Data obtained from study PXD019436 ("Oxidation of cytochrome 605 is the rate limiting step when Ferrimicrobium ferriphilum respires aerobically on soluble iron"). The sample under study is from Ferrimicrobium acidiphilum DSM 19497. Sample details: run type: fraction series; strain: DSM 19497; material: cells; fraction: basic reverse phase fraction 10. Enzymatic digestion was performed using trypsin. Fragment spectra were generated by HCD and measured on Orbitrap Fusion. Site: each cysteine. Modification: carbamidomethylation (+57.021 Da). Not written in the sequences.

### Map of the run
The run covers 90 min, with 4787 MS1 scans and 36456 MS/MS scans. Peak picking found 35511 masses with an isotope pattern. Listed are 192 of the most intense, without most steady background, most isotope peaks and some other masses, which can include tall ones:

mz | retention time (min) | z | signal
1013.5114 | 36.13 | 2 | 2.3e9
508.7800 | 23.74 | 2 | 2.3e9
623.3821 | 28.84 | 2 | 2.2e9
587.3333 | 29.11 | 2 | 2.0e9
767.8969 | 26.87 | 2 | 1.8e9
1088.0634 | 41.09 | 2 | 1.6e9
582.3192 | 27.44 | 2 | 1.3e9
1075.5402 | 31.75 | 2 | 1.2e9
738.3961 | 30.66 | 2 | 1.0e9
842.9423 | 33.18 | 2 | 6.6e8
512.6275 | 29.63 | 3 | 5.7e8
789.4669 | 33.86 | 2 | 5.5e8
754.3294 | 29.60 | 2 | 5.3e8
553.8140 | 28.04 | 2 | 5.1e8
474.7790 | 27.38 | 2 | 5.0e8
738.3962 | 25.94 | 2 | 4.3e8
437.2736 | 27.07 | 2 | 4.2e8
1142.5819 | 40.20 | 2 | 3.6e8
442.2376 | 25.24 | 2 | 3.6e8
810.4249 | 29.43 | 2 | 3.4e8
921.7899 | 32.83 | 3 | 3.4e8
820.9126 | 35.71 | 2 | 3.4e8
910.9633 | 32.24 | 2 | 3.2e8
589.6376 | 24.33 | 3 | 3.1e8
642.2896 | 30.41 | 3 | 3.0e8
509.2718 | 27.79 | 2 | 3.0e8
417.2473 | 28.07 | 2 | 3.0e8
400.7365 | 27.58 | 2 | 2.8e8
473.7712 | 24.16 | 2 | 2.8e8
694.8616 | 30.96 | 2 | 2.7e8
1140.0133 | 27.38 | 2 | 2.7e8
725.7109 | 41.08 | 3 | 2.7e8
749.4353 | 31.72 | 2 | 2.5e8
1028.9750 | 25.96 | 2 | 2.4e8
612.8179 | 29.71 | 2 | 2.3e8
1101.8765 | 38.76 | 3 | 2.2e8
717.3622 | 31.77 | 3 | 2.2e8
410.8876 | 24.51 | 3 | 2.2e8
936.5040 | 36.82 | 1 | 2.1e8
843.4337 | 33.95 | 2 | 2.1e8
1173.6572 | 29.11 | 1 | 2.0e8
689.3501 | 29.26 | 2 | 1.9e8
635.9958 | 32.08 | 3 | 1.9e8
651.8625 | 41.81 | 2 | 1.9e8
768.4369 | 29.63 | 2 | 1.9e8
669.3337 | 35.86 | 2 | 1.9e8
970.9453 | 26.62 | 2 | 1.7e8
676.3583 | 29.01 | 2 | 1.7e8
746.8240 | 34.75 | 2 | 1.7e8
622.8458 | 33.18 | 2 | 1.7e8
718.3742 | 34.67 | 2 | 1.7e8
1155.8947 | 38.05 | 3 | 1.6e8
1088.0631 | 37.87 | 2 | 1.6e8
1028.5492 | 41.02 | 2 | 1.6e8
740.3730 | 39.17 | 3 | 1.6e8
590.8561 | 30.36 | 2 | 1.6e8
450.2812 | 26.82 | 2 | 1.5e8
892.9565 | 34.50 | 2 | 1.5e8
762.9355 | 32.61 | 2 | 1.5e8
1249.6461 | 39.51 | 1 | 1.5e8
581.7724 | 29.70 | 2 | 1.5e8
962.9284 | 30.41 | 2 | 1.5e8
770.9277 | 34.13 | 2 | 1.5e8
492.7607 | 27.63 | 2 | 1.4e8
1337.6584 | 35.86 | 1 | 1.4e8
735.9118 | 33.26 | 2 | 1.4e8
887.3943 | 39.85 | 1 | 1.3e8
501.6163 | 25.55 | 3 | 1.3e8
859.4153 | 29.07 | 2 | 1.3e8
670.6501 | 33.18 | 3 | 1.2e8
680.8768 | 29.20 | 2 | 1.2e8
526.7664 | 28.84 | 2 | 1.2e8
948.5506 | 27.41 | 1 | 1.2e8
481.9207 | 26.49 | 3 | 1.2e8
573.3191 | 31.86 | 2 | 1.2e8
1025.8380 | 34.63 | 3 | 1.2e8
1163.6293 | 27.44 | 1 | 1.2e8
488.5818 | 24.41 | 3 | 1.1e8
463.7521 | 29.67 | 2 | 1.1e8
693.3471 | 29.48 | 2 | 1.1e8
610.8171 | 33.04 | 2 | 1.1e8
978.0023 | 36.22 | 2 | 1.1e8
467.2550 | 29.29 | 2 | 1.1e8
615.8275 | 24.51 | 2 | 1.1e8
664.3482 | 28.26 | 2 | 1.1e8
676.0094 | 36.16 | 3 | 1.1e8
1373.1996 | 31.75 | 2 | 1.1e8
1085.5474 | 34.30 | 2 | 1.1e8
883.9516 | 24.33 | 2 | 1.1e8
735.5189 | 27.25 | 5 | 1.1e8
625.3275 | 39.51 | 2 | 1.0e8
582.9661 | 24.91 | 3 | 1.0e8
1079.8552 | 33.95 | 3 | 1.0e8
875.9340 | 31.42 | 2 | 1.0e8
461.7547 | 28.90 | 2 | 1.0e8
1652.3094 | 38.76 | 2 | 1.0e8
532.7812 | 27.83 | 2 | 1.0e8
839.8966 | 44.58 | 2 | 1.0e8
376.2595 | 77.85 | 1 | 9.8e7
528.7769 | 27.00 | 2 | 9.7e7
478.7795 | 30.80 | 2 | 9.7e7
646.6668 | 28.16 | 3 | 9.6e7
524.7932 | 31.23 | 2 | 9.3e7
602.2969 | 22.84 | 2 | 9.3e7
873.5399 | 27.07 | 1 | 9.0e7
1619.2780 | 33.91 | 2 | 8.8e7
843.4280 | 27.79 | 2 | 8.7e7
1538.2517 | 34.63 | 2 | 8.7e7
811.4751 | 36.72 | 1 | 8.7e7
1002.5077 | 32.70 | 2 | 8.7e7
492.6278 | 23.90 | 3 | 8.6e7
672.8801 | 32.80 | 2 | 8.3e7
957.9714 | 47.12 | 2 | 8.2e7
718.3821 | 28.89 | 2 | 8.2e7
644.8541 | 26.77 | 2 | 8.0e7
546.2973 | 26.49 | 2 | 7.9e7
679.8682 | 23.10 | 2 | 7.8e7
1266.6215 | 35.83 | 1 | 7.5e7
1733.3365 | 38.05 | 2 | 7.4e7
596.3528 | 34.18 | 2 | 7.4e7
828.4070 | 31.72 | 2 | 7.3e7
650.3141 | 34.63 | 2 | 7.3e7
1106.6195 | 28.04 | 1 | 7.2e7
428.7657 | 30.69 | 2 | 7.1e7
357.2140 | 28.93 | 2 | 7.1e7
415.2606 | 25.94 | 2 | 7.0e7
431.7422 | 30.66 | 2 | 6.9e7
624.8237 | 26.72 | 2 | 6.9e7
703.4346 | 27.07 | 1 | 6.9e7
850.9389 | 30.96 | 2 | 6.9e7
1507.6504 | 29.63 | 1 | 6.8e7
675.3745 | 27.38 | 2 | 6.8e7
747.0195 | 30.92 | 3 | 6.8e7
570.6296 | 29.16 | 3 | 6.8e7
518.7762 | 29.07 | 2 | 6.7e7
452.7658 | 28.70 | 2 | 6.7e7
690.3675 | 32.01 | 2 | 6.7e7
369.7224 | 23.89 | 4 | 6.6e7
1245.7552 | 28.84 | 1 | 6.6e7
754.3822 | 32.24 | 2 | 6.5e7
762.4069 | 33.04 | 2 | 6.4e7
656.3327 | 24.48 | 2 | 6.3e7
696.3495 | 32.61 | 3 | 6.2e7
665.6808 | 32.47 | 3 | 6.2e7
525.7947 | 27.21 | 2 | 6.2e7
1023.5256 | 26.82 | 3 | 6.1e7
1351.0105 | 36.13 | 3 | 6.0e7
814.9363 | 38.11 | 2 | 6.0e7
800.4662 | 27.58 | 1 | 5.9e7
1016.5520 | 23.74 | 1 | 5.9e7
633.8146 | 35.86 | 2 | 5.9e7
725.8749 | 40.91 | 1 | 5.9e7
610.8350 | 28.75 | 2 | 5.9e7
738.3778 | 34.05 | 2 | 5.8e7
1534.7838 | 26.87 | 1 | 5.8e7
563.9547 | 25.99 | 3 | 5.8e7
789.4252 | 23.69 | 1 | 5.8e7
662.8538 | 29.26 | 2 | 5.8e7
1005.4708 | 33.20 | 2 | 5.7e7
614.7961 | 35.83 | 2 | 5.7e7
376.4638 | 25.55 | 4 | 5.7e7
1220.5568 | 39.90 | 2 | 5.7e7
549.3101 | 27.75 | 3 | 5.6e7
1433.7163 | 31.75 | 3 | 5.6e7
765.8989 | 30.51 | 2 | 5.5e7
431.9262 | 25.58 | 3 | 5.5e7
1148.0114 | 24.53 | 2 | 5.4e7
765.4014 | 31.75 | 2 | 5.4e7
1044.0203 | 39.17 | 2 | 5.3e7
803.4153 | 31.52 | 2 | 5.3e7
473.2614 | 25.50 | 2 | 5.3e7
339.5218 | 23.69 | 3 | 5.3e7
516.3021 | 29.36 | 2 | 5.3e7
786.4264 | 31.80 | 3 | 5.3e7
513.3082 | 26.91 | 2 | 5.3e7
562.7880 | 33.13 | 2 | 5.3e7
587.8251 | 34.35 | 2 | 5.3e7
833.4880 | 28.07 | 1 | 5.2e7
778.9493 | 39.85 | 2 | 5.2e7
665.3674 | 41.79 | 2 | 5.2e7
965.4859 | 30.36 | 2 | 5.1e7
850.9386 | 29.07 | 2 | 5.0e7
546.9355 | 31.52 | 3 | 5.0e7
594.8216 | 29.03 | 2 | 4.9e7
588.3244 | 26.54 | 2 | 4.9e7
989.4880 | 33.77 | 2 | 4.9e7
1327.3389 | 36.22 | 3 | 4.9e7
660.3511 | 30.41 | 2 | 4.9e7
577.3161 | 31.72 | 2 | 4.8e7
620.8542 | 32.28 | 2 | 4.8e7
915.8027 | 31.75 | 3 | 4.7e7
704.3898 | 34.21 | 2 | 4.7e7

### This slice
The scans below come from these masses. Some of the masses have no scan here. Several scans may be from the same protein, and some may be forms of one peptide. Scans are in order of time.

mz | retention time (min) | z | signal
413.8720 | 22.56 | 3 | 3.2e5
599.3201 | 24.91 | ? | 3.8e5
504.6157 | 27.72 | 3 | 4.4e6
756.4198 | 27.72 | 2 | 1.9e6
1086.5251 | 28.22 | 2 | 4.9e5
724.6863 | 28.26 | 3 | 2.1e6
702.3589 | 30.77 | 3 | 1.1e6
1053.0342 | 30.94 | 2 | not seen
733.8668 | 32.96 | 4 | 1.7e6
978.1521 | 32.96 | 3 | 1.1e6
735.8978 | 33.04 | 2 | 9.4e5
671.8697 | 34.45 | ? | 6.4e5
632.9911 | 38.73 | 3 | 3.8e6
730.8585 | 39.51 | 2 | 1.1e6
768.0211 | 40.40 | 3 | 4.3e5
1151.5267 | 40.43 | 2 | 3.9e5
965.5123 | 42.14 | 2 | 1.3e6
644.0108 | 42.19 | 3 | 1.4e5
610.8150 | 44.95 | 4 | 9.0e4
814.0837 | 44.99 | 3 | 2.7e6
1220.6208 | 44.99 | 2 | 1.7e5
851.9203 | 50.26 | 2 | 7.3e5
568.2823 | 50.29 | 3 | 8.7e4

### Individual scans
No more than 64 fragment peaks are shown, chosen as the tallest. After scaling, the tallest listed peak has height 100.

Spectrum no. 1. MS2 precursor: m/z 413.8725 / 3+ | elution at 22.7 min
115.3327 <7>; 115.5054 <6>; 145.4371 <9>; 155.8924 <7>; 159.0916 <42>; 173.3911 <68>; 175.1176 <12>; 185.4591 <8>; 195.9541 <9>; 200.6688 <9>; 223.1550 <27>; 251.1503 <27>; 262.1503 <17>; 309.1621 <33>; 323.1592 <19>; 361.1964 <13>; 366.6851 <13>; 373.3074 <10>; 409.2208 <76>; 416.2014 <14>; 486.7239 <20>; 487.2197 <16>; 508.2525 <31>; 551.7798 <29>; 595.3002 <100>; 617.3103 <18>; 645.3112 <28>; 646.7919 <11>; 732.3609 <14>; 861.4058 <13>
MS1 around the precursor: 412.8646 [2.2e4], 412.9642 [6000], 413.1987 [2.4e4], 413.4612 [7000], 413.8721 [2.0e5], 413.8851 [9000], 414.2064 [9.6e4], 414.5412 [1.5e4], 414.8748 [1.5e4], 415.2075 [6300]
Potential peptides: {"HLQEHWFSR": "near certain"}
Protein: Acyl-CoA dehydrogenase (mmgC5, A0A0D8FRJ7)
What each peak is: 175.1176 -> y1, 262.1503 -> y2, 409.2208 -> y3, 595.3002 -> y4, 732.3609 -> y5, 366.6851 -> y5 2+, 861.4058 -> y6, 551.7798 -> y8 2+, 251.1503 -> b2, 508.2525 -> b4, 645.3112 -> b5, 323.1592 -> b5 2+, 416.2014 -> b6 2+, 486.7239 -> y7-NH3 2+, 361.1964 -> b3-H2O, 223.1550 -> a2, 159.0916 -> immonium W

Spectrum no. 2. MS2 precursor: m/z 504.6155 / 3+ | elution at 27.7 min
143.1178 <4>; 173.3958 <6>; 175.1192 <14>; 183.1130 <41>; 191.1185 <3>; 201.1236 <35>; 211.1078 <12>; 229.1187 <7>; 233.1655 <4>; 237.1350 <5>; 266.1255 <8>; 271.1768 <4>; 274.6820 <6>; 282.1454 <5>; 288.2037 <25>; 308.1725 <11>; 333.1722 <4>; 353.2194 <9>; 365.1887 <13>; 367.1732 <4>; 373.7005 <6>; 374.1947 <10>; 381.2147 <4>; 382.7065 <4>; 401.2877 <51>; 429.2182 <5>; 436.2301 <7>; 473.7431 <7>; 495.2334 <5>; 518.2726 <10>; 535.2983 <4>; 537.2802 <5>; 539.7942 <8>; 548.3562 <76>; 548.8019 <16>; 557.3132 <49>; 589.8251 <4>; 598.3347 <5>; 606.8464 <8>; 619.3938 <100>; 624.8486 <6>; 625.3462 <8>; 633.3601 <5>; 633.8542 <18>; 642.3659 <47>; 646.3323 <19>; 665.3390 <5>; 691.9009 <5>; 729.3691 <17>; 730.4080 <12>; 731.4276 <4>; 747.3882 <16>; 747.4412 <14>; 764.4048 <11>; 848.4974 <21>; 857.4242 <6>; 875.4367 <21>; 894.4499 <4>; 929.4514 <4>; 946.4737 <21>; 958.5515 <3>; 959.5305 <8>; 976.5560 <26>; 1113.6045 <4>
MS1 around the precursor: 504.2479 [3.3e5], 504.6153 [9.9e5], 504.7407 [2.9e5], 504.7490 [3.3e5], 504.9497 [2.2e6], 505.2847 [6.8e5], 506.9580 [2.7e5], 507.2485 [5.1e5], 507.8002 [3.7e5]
Potential peptides: {"EVAVHQTQAFLLR": "near certain"}
Protein: histidine kinase (cssS, A0A0D8FSL2)
What each peak is: 175.1192 -> y1, 288.2037 -> y2, 401.2877 -> y3, 548.3562 -> y4, 274.6820 -> y4 2+, 619.3938 -> y5, 848.4974 -> y7, 976.5560 -> y8, 557.3132 -> y9 2+, 606.8464 -> y10 2+, 642.3659 -> y11 2+, 691.9009 -> y12 2+, 229.1187 -> b2, 271.1768 -> y2-NH3, 958.5515 -> y8-H2O, 959.5305 -> y8-NH3, 548.8019 -> y9-NH3 2+, 598.3347 -> y10-NH3 2+, 633.3601 -> y11-H2O 2+, 633.8542 -> y11-NH3 2+, 211.1078 -> b2-H2O, 282.1454 -> b3-H2O, 381.2147 -> b4-H2O, 518.2726 -> b5-H2O, 646.3323 -> b6-H2O, 374.1947 -> b7-H2O 2+, 875.4367 -> b8-H2O, 946.4737 -> b9-H2O, 473.7431 -> b9-H2O 2+, 201.1236 -> a2, 237.1350 -> int. VH, 266.1255 -> int. HQ, 308.1725 -> int. AVH, 367.1732 -> int. HQT, 436.2301 -> int. AVHQ, 495.2334 -> int. HQTQ

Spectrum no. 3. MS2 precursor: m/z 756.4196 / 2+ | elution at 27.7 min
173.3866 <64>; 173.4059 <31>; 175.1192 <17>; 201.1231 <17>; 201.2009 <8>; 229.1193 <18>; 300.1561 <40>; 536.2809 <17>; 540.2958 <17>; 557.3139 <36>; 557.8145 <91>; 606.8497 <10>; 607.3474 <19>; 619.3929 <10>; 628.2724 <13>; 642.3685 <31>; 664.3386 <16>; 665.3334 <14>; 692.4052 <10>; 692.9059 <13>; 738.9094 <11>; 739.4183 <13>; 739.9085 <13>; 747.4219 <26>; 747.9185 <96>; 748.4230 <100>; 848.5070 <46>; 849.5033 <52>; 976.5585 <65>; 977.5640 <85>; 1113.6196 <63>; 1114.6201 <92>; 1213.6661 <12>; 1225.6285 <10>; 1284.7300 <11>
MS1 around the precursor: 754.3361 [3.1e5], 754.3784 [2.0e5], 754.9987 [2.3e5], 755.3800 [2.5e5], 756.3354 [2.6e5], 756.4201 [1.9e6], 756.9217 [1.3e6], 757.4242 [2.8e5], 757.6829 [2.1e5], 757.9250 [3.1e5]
Same neutral mass as scan 2, at another charge and at about the same time. Recurring here: that scan's b2, y1, y5, y7, y8, y9 2+, y10 2+ and y11 2+.
Potential peptides: {"EVAVHQTQAFLLR": "near certain"}
Protein: histidine kinase (cssS, A0A0D8FSL2)
What each peak is: 175.1192 -> y1, 619.3929 -> y5, 848.5070 -> y7, 976.5585 -> y8, 1113.6196 -> y9, 557.3139 -> y9 2+, 606.8497 -> y10 2+, 642.3685 -> y11 2+, 229.1193 -> b2, 300.1561 -> b3, 536.2809 -> b5, 664.3386 -> b6, 201.1231 -> a2, 747.4219 -> parent-H2O 2+, 747.9185 -> parent-NH3 2+, 748.4230 -> parent-NH3 2+ isotope

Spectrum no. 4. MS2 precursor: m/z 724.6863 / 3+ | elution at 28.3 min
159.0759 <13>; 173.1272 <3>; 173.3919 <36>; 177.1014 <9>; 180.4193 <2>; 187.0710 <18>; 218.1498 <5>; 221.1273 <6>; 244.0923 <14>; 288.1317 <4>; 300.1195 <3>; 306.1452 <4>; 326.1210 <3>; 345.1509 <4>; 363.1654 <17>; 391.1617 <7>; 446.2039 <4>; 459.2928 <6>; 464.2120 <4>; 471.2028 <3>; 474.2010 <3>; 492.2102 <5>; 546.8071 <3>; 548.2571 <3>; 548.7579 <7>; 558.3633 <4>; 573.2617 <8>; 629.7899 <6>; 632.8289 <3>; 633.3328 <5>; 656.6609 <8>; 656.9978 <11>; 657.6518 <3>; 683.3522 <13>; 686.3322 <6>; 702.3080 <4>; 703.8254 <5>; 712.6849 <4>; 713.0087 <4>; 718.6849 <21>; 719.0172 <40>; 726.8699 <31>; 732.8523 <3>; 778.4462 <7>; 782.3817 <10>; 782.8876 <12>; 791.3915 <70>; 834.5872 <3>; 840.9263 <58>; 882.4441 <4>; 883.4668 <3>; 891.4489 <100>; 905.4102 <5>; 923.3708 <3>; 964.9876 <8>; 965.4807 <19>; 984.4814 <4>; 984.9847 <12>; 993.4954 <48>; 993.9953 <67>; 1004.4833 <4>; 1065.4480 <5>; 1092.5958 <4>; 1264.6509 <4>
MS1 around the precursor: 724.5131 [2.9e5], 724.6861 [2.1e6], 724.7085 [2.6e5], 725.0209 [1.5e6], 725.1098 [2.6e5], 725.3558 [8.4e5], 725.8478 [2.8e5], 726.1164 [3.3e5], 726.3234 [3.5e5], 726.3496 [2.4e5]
Potential peptides: {"GEGFTVESTGDADKGYVLQAK": "near certain"}
Protein: Uncharacterized protein (FEAC_18280, A0A0D8FTL5)
What each peak is: 218.1498 -> y2, 459.2928 -> y4, 558.3633 -> y5, 778.4462 -> y7, 1092.5958 -> y10, 546.8071 -> y10 2+, 1264.6509 -> y12, 632.8289 -> y12 2+, 683.3522 -> y13 2+, 726.8699 -> y14 2+, 791.3915 -> y15 2+, 840.9263 -> y16 2+, 891.4489 -> y17 2+, 964.9876 -> y18 2+, 993.4954 -> y19 2+, 187.0710 -> b2, 244.0923 -> b3, 391.1617 -> b4, 492.2102 -> b5, 782.3817 -> y15-H2O 2+, 782.8876 -> y15-NH3 2+, 882.4441 -> y17-H2O 2+, 984.4814 -> y19-H2O 2+, 984.9847 -> y19-NH3 2+, 474.2010 -> b5-H2O, 573.2617 -> b6-H2O, 702.3080 -> b7-H2O, 905.4102 -> b18-NH3 2+, 159.0759 -> a2, 363.1654 -> a4, 464.2120 -> a5, 718.6849 -> parent-H2O 3+, 719.0172 -> parent-NH3 3+, 288.1317 -> int. GFT-H2O, 306.1452 -> int. GFT, 633.3328 -> y12 2+ isotope, 993.9953 -> y19 2+ isotope

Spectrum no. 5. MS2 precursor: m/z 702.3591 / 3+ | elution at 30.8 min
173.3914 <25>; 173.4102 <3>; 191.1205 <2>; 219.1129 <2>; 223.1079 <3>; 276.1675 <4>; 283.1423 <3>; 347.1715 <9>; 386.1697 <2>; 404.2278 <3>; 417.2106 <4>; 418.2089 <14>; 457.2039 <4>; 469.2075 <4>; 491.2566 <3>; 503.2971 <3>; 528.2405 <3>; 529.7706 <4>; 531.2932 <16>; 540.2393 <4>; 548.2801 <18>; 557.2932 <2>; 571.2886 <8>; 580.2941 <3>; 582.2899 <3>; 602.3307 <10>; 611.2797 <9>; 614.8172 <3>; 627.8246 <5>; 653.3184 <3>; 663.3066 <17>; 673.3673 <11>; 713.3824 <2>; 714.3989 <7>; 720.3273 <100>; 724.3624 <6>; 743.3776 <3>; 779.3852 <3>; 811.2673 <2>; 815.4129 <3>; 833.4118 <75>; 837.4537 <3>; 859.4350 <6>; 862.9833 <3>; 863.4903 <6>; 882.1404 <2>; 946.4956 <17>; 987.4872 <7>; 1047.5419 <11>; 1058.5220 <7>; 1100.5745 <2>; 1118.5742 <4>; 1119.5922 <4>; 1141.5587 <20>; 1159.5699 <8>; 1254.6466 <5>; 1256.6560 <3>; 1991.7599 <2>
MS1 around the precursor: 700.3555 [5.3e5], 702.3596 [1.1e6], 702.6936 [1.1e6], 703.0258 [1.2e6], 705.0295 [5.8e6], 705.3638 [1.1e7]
Potential peptides: {"FAQAIAAGEQATIIGDGSQTR": "near certain"}
Protein: UDP-glucose 4-epimerase (FEAC_00870, A0A0D8FY00)
What each peak is: 276.1675 -> y2, 404.2278 -> y3, 491.2566 -> y4, 548.2801 -> y5, 663.3066 -> y6, 720.3273 -> y7, 833.4118 -> y8, 417.2106 -> y8 2+, 946.4956 -> y9, 1047.5419 -> y10, 1118.5742 -> y11, 219.1129 -> b2, 347.1715 -> b3, 418.2089 -> b4, 531.2932 -> b5, 602.3307 -> b6, 673.3673 -> b7, 859.4350 -> b9, 987.4872 -> b10, 1058.5220 -> b11, 1159.5699 -> b12, 1100.5745 -> y11-H2O, 614.8172 -> y12-H2O 2+, 743.3776 -> y15-H2O 2+, 779.3852 -> y16-NH3 2+, 1141.5587 -> b12-H2O, 1254.6466 -> b13-H2O, 191.1205 -> a2, 503.2971 -> a5, 386.1697 -> int. AGEQ

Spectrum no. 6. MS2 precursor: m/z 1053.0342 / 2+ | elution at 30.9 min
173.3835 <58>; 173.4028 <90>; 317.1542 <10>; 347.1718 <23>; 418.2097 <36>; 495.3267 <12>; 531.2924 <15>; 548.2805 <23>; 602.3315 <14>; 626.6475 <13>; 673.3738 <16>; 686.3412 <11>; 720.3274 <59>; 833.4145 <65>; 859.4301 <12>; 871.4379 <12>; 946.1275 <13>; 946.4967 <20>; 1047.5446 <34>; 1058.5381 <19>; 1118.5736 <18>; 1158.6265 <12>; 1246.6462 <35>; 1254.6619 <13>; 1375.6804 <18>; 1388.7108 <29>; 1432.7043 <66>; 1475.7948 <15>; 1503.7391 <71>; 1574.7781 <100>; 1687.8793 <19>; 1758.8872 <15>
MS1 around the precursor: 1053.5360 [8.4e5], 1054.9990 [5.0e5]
Same neutral mass as scan 5, in a different charge state and at about the same time. Shared peaks include scan 5's b9, b11, y5, y7, y8, y9, y10 and y11.
Potential peptides: {"FAQAIAAGEQATIIGDGSQTR": "near certain"}
Protein: UDP-glucose 4-epimerase (FEAC_00870, A0A0D8FY00)
What each peak is: 548.2805 -> y5, 720.3274 -> y7, 833.4145 -> y8, 946.4967 -> y9, 1047.5446 -> y10, 1118.5736 -> y11, 1246.6462 -> y12, 1375.6804 -> y13, 1432.7043 -> y14, 1503.7391 -> y15, 1574.7781 -> y16, 1687.8793 -> y17, 1758.8872 -> y18, 347.1718 -> b3, 418.2097 -> b4, 531.2924 -> b5, 602.3315 -> b6, 673.3738 -> b7, 859.4301 -> b9, 1058.5381 -> b11, 871.4379 -> y18-NH3 2+, 1254.6619 -> b13-H2O

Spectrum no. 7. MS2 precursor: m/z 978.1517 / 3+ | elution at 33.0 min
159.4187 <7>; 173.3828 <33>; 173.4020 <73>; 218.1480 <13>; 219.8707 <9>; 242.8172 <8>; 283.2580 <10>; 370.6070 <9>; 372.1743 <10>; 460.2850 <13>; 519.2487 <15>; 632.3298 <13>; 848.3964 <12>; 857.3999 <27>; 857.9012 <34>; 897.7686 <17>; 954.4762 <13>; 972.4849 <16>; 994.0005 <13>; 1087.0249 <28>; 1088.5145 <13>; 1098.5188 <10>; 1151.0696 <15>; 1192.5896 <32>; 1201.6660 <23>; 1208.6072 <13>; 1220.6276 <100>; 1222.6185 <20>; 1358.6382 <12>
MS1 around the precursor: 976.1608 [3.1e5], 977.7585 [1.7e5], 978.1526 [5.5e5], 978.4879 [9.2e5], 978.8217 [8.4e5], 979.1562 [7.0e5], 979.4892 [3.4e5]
Potential peptides: {"IEEFLKGEGFTVESTGDADKGYVLQ(+0.98)AK": "very likely"}
Protein: Uncharacterized protein (FEAC_18280, A0A0D8FTL5)
What each peak is: 218.1480 -> y2, 460.2850 -> y4, 1208.6072 -> y11, 994.0005 -> y19 2+, 1087.0249 -> y21 2+, 1151.0696 -> y22 2+, 372.1743 -> b3, 519.2487 -> b4, 632.3298 -> b5, 972.4849 -> parent-NH3 3+

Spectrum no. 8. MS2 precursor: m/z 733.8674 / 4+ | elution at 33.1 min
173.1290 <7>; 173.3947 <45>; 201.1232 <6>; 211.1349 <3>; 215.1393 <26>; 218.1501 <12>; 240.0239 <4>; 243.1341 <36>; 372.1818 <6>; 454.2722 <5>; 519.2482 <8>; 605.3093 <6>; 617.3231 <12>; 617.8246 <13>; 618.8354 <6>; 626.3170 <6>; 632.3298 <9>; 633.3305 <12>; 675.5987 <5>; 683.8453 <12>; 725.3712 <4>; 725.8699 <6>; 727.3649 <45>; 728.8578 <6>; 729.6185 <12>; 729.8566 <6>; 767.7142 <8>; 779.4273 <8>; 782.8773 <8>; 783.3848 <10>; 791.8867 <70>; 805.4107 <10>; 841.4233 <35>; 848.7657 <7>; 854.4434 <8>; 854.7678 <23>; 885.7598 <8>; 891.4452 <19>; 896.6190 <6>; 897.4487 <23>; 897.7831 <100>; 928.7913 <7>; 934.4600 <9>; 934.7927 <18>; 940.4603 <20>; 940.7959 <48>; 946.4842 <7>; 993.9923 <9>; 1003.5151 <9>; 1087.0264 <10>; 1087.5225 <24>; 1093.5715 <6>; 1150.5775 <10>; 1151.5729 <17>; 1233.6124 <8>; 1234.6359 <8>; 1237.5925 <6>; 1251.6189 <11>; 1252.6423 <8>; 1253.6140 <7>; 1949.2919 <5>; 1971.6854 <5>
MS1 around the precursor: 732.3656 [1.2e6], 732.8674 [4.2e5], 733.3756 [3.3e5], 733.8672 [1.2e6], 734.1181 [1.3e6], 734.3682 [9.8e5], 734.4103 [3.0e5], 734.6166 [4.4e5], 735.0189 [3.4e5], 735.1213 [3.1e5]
Same neutral mass as scan 7, at another charge and at about the same time. Shared peaks include scan 7's b3, b4, b5, y2, y19 2+ and y21 2+.
Potential peptides: {"IEEFLKGEGFTVESTGDADKGYVLQ(+0.98)AK": "very likely"}
Protein: Uncharacterized protein (FEAC_18280, A0A0D8FTL5)
What each peak is: 218.1501 -> y2, 779.4273 -> y7, 454.2722 -> y8 2+, 1093.5715 -> y10, 633.3305 -> y12 2+, 683.8453 -> y13 2+, 727.3649 -> y14 2+, 791.8867 -> y15 2+, 841.4233 -> y16 2+, 993.9923 -> y19 2+, 1087.0264 -> y21 2+, 767.7142 -> y22 3+, 805.4107 -> y23 3+, 854.4434 -> y24 3+, 897.4487 -> y25 3+, 940.4603 -> y26 3+, 243.1341 -> b2, 372.1818 -> b3, 519.2482 -> b4, 632.3298 -> b5, 946.4842 -> b8, 1003.5151 -> b9, 1150.5775 -> b10, 1251.6189 -> b11, 626.3170 -> b11 2+, 201.1232 -> y2-NH3, 782.8773 -> y15-H2O 2+, 783.3848 -> y15-NH3 2+, 1233.6124 -> b11-H2O, 617.3231 -> b11-H2O 2+, 215.1393 -> a2, 729.6185 -> parent-NH3 4+, 617.8246 -> b11-H2O 2+ isotope, 940.7959 -> y26 3+ isotope, 1087.5225 -> y21 2+ isotope

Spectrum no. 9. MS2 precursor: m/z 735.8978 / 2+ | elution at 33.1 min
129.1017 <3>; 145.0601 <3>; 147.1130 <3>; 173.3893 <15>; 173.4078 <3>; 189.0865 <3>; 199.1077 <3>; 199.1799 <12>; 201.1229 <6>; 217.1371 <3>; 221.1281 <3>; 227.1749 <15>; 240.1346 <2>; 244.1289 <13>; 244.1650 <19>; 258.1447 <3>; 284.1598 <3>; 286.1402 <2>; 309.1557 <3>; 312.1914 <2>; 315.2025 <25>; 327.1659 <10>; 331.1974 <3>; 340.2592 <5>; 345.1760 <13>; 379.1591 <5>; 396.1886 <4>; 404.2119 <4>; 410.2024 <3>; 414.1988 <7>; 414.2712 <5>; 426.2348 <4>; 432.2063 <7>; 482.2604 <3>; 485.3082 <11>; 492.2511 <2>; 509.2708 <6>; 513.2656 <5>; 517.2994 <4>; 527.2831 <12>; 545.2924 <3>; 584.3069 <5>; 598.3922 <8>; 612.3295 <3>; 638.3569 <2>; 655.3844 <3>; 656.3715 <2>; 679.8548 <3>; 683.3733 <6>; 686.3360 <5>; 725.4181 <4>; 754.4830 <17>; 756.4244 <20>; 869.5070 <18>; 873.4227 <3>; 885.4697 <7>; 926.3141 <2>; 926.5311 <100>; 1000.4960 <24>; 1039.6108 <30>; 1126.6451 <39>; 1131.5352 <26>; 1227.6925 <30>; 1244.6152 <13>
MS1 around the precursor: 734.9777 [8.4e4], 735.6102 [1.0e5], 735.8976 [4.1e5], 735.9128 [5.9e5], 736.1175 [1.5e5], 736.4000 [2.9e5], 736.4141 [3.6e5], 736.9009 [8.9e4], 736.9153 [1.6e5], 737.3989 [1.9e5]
Potential peptides: {"LLIMDEPSAGLSPK": "near certain"}
Protein: High-affinity branched-chain amino acid transport ATP-binding protein LivF (livF4, A0A0D8FT04)
What each peak is: 147.1130 -> y1, 244.1650 -> y2, 331.1974 -> y3, 756.4244 -> y8, 885.4697 -> y9, 1000.4960 -> y10, 1131.5352 -> y11, 1244.6152 -> y12, 227.1749 -> b2, 340.2592 -> b3, 129.1017 -> y1-H2O, 199.1799 -> a2, 240.1346 -> int. GLS-H2O, 258.1447 -> int. GLS, 426.2348 -> int. PSAGL, 513.2656 -> int. PSAGLS

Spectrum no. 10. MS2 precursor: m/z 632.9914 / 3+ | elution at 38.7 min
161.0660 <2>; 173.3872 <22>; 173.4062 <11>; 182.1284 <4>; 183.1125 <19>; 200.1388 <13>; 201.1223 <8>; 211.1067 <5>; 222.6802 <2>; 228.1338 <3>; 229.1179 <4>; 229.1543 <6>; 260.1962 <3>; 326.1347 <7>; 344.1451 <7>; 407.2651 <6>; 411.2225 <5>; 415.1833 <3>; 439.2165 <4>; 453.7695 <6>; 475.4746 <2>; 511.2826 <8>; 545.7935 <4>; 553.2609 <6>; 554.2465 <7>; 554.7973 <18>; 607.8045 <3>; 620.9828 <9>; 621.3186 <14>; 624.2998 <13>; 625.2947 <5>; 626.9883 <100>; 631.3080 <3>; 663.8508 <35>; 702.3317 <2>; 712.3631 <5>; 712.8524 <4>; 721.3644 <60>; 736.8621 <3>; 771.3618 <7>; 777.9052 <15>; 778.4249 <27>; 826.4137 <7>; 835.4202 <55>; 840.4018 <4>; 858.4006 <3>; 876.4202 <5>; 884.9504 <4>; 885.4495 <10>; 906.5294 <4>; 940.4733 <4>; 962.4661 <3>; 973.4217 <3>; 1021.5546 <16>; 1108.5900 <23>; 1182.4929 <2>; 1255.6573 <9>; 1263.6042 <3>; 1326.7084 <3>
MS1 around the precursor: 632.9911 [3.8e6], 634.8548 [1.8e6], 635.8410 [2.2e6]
Potential peptides: {"QVDLDAFSN(+0.98)KIEEFLK": "near certain"}
Protein: Uncharacterized protein (FEAC_18280, A0A0D8FTL5)
What each peak is: 260.1962 -> y2, 407.2651 -> y3, 906.5294 -> y7, 453.7695 -> y7 2+, 1021.5546 -> y8, 511.2826 -> y8 2+, 1108.5900 -> y9, 554.7973 -> y9 2+, 1255.6573 -> y10, 663.8508 -> y11 2+, 721.3644 -> y12 2+, 777.9052 -> y13 2+, 835.4202 -> y14 2+, 884.9504 -> y15 2+, 228.1338 -> b2, 545.7935 -> y9-H2O 2+, 712.3631 -> y12-H2O 2+, 712.8524 -> y12-NH3 2+, 826.4137 -> y14-H2O 2+, 211.1067 -> b2-NH3, 326.1347 -> b3-NH3, 439.2165 -> b4-NH3, 553.2609 -> b5-H2O, 554.2465 -> b5-NH3, 624.2998 -> b6-H2O, 771.3618 -> b7-H2O, 858.4006 -> b8-H2O, 973.4217 -> b9-H2O, 607.8045 -> b11-H2O 2+, 200.1388 -> a2, 626.9883 -> parent-H2O 3+, 201.1223 -> int. DL-CO, 229.1179 -> int. DL, 344.1451 -> int. DLD, 415.1833 -> int. DLDA

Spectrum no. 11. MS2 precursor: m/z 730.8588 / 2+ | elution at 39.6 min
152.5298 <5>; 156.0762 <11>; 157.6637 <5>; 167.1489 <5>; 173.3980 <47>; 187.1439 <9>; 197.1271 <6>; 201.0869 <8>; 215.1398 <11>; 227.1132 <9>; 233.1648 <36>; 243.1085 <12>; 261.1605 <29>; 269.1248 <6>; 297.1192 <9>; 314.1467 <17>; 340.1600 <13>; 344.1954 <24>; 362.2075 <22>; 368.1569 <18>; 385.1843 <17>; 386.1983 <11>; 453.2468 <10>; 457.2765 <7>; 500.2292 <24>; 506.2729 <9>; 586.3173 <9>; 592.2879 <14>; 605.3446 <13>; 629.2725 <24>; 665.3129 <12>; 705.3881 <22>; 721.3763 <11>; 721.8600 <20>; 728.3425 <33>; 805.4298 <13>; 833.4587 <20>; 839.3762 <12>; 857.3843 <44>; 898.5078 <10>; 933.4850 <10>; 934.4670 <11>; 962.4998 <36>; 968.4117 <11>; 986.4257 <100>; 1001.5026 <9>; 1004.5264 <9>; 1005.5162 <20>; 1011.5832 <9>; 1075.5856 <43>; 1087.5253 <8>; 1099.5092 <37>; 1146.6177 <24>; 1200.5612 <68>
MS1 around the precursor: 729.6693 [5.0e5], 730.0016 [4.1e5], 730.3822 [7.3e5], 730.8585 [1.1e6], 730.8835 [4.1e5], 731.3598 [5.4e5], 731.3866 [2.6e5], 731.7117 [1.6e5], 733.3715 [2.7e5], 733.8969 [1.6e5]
Potential peptides: {"LFTLEEVECIAH": "near certain"}
Protein: NADH-quinone oxidoreductase subunit E (nuoE, A0A0D8FWK8)
What each peak is: 156.0762 -> y1, 227.1132 -> y2, 500.2292 -> y4, 629.2725 -> y5, 728.3425 -> y6, 857.3843 -> y7, 986.4257 -> y8, 1099.5092 -> y9, 1200.5612 -> y10, 261.1605 -> b2, 362.2075 -> b3, 839.3762 -> y7-H2O, 968.4117 -> y8-H2O, 665.3129 -> y11-H2O 2+, 344.1954 -> b3-H2O, 457.2765 -> b4-H2O, 233.1648 -> a2, 721.8600 -> parent-H2O 2+, 187.1439 -> int. TL-CO, 197.1271 -> int. TL-H2O, 215.1398 -> int. TL

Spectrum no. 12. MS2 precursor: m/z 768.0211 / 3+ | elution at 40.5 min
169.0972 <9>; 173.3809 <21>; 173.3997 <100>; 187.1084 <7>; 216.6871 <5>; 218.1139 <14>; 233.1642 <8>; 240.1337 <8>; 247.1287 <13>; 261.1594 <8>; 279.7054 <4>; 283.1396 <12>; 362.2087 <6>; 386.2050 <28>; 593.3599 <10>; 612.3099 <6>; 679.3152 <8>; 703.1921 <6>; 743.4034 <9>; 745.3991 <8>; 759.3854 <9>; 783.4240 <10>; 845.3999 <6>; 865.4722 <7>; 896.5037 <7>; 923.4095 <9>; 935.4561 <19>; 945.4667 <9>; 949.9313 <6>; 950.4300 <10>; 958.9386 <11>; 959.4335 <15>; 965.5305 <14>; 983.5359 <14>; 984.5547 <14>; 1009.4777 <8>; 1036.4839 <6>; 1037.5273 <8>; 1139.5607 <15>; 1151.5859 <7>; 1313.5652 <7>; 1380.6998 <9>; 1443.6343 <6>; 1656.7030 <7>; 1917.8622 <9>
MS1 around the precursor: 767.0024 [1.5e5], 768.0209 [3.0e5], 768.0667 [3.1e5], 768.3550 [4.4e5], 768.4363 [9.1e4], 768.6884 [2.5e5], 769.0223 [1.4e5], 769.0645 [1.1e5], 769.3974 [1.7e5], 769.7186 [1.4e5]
Potential peptides: {"LFTLEEVECIAHCDQAPAAQ": "very likely"}
Protein: NADH-quinone oxidoreductase subunit E (nuoE, A0A0D8FWK8)
What each peak is: 218.1139 -> y2, 386.2050 -> y4, 261.1594 -> b2, 362.2087 -> b3, 923.4095 -> b15 2+, 958.9386 -> b16 2+, 949.9313 -> b16-H2O 2+, 950.4300 -> b16-NH3 2+, 233.1642 -> a2, 959.4335 -> b16 2+ isotope

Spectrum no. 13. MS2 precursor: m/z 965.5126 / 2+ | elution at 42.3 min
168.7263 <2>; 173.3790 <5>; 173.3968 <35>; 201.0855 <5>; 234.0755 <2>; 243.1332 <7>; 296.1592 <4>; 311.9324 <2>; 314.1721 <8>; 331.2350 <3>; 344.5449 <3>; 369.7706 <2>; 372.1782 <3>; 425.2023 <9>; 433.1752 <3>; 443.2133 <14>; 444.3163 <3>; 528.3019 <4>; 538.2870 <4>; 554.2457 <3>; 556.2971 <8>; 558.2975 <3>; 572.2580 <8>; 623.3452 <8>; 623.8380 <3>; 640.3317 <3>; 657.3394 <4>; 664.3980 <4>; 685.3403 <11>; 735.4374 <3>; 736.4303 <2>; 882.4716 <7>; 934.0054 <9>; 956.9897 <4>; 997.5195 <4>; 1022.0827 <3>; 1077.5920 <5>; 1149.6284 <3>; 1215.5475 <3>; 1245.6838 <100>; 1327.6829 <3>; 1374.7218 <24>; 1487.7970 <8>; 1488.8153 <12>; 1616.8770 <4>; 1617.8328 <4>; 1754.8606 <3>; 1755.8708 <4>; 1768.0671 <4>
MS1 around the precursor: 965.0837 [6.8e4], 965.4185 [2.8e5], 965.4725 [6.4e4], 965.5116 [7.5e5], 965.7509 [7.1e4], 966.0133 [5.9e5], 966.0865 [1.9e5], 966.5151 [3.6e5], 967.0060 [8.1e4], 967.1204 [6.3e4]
Potential peptides: {"Q(+0.98)ALELEPANEVAGYLLAK": "near certain"}
Protein: Thioredoxin (trxA1, A0A0D8FWZ9)
What each peak is: 331.2350 -> y3, 444.3163 -> y4, 664.3980 -> y6, 735.4374 -> y7, 1077.5920 -> y10, 1245.6838 -> y12, 623.3452 -> y12 2+, 1374.7218 -> y13, 1487.7970 -> y14, 201.0855 -> b2, 314.1721 -> b3, 443.2133 -> b4, 556.2971 -> b5, 685.3403 -> b6, 296.1592 -> b3-H2O, 425.2023 -> b4-H2O, 538.2870 -> b5-H2O, 528.3019 -> a5, 956.9897 -> parent-NH3 2+, 243.1332 -> int. LE, 372.1782 -> int. ELE

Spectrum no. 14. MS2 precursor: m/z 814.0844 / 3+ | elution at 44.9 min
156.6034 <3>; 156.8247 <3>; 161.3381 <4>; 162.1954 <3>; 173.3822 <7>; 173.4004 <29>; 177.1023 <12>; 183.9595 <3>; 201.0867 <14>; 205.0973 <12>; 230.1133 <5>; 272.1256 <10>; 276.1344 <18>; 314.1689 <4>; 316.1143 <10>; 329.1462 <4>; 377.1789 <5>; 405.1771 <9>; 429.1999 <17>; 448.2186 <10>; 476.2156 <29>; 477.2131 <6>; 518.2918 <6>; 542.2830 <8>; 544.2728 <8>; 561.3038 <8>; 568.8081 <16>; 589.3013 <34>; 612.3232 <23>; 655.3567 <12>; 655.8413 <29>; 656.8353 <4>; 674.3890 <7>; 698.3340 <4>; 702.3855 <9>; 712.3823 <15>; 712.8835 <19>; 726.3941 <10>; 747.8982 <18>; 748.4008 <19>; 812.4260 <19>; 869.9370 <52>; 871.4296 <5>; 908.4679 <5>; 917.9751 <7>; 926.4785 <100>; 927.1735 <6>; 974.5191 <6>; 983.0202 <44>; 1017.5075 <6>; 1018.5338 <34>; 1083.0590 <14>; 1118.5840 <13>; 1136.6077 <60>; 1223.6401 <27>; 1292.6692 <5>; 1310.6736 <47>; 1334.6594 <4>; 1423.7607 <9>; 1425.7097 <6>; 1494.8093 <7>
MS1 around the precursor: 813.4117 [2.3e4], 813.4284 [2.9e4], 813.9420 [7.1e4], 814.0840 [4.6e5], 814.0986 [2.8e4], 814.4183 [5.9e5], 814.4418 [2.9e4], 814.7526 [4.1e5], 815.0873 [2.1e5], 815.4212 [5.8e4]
Potential peptides: {"GFAEAIIDEAISSPIEAAHTIER": "near certain"}
Protein: histidine kinase (cssS, A0A0D8FSL2)
What each peak is: 518.2918 -> y4, 655.3567 -> y5, 726.3941 -> y6, 926.4785 -> y8, 1136.6077 -> y10, 568.8081 -> y10 2+, 1223.6401 -> y11, 612.3232 -> y11 2+, 1310.6736 -> y12, 655.8413 -> y12 2+, 1423.7607 -> y13, 712.3823 -> y13 2+, 1494.8093 -> y14, 747.8982 -> y14 2+, 812.4260 -> y15 2+, 869.9370 -> y16 2+, 983.0202 -> y18 2+, 1018.5338 -> y19 2+, 1083.0590 -> y20 2+, 1118.5840 -> y21 2+, 205.0973 -> b2, 276.1344 -> b3, 405.1771 -> b4, 476.2156 -> b5, 589.3013 -> b6, 702.3855 -> b7, 908.4679 -> y8-H2O, 1292.6692 -> y12-H2O, 917.9751 -> y17-NH3 2+, 974.5191 -> y18-NH3 2+, 177.1023 -> a2, 448.2186 -> a5, 561.3038 -> a6, 674.3890 -> a7, 201.0867 -> int. AE, 272.1256 -> int. AEA, 316.1143 -> int. DEA, 429.1999 -> int. IDEA, 712.8835 -> y13 2+ isotope, 748.4008 -> y14 2+ isotope

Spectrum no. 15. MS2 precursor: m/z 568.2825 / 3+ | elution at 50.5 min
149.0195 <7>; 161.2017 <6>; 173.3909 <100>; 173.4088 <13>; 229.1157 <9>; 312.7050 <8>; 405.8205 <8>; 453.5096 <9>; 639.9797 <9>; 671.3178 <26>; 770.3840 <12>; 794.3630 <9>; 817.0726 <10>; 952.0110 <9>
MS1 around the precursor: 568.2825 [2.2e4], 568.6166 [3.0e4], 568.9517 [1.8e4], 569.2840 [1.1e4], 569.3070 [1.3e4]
Potential peptides: {"DLVYVEDVVDAFYR": "toss-up"}
Protein: UDP-glucose 4-epimerase (FEAC_00870, A0A0D8FY00), if the peptide is right
What each peak is: 671.3178 -> y5, 770.3840 -> y6, 229.1157 -> b2

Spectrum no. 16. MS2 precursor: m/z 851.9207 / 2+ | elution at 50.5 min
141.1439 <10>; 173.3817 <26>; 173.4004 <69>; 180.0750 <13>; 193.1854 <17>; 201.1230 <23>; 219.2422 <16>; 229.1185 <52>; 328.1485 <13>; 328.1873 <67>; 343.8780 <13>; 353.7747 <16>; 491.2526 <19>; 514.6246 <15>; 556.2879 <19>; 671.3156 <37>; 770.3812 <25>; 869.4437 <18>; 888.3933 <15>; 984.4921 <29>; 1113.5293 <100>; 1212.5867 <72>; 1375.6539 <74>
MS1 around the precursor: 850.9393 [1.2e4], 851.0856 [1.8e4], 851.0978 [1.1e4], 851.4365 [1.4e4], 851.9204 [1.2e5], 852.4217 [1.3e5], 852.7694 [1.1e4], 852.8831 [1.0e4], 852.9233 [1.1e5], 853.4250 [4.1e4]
Potential peptides: {"DLVYVEDVVDAFYR": "near certain"}
Protein: UDP-glucose 4-epimerase (FEAC_00870, A0A0D8FY00)
What each peak is: 556.2879 -> y4, 671.3156 -> y5, 770.3812 -> y6, 869.4437 -> y7, 984.4921 -> y8, 1113.5293 -> y9, 1212.5867 -> y10, 1375.6539 -> y11, 229.1185 -> b2, 328.1873 -> b3, 491.2526 -> b4, 201.1230 -> a2

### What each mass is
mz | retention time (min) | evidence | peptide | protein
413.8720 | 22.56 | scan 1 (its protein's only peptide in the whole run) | HLQEHWFSR | mmgC5 (rests on one peptide)
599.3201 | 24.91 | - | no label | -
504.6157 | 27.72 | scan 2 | EVAVHQTQAFLLR | cssS
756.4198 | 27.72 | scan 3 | EVAVHQTQAFLLR | cssS
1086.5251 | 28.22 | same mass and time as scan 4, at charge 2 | GEGFTVESTGDADKGYVLQAK | Uncharacterized protein (A0A0D8FTL5)
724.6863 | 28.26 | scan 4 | GEGFTVESTGDADKGYVLQAK | Uncharacterized protein (A0A0D8FTL5)
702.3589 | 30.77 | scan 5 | FAQAIAAGEQATIIGDGSQTR | UDP-glucose 4-epimerase (A0A0D8FY00)
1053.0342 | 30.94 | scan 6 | FAQAIAAGEQATIIGDGSQTR | UDP-glucose 4-epimerase (A0A0D8FY00)
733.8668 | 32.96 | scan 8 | IEEFLKGEGFTVESTGDADKGYVLQ(+0.98)AK | Uncharacterized protein (A0A0D8FTL5)
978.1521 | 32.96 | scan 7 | IEEFLKGEGFTVESTGDADKGYVLQ(+0.98)AK | Uncharacterized protein (A0A0D8FTL5)
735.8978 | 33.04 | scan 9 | LLIMDEPSAGLSPK | livF4
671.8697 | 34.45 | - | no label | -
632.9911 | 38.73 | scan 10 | QVDLDAFSN(+0.98)KIEEFLK | Uncharacterized protein (A0A0D8FTL5)
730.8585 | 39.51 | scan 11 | LFTLEEVECIAH | nuoE
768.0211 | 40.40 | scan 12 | LFTLEEVECIAHCDQAPAAQ | nuoE
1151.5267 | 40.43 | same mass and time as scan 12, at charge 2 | LFTLEEVECIAHCDQAPAAQ | nuoE
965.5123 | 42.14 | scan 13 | Q(+0.98)ALELEPANEVAGYLLAK | trxA1
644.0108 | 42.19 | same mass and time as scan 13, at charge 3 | Q(+0.98)ALELEPANEVAGYLLAK | trxA1
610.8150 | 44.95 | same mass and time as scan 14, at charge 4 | GFAEAIIDEAISSPIEAAHTIER | cssS
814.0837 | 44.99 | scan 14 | GFAEAIIDEAISSPIEAAHTIER | cssS
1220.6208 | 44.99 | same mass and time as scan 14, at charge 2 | GFAEAIIDEAISSPIEAAHTIER | cssS
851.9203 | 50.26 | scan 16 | DLVYVEDVVDAFYR | UDP-glucose 4-epimerase (A0A0D8FY00)
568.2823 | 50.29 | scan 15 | DLVYVEDVVDAFYR (uncertain) | UDP-glucose 4-epimerase (A0A0D8FY00), if the peptide is right

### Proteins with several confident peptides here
- Scans 2, 3 and 14: 2 peptides of histidine kinase (cssS, A0A0D8FSL2). These scans cover residues 40-52 and 262-284 of its 485 residues.
- Scans 4, 7, 8 and 10: 3 peptides of Uncharacterized protein (FEAC_18280, A0A0D8FTL5). These scans cover residues 13-49 of its 128 residues.
- Scans 5, 6 and 16: 2 peptides of UDP-glucose 4-epimerase (FEAC_00870, A0A0D8FY00). These scans cover residues 198-232 of its 323 residues. Scan 15 may belong here too.
- Scans 11 and 12: 2 peptides of NADH-quinone oxidoreductase subunit E (nuoE, A0A0D8FWK8). These scans cover residues 115-134 of its 195 residues.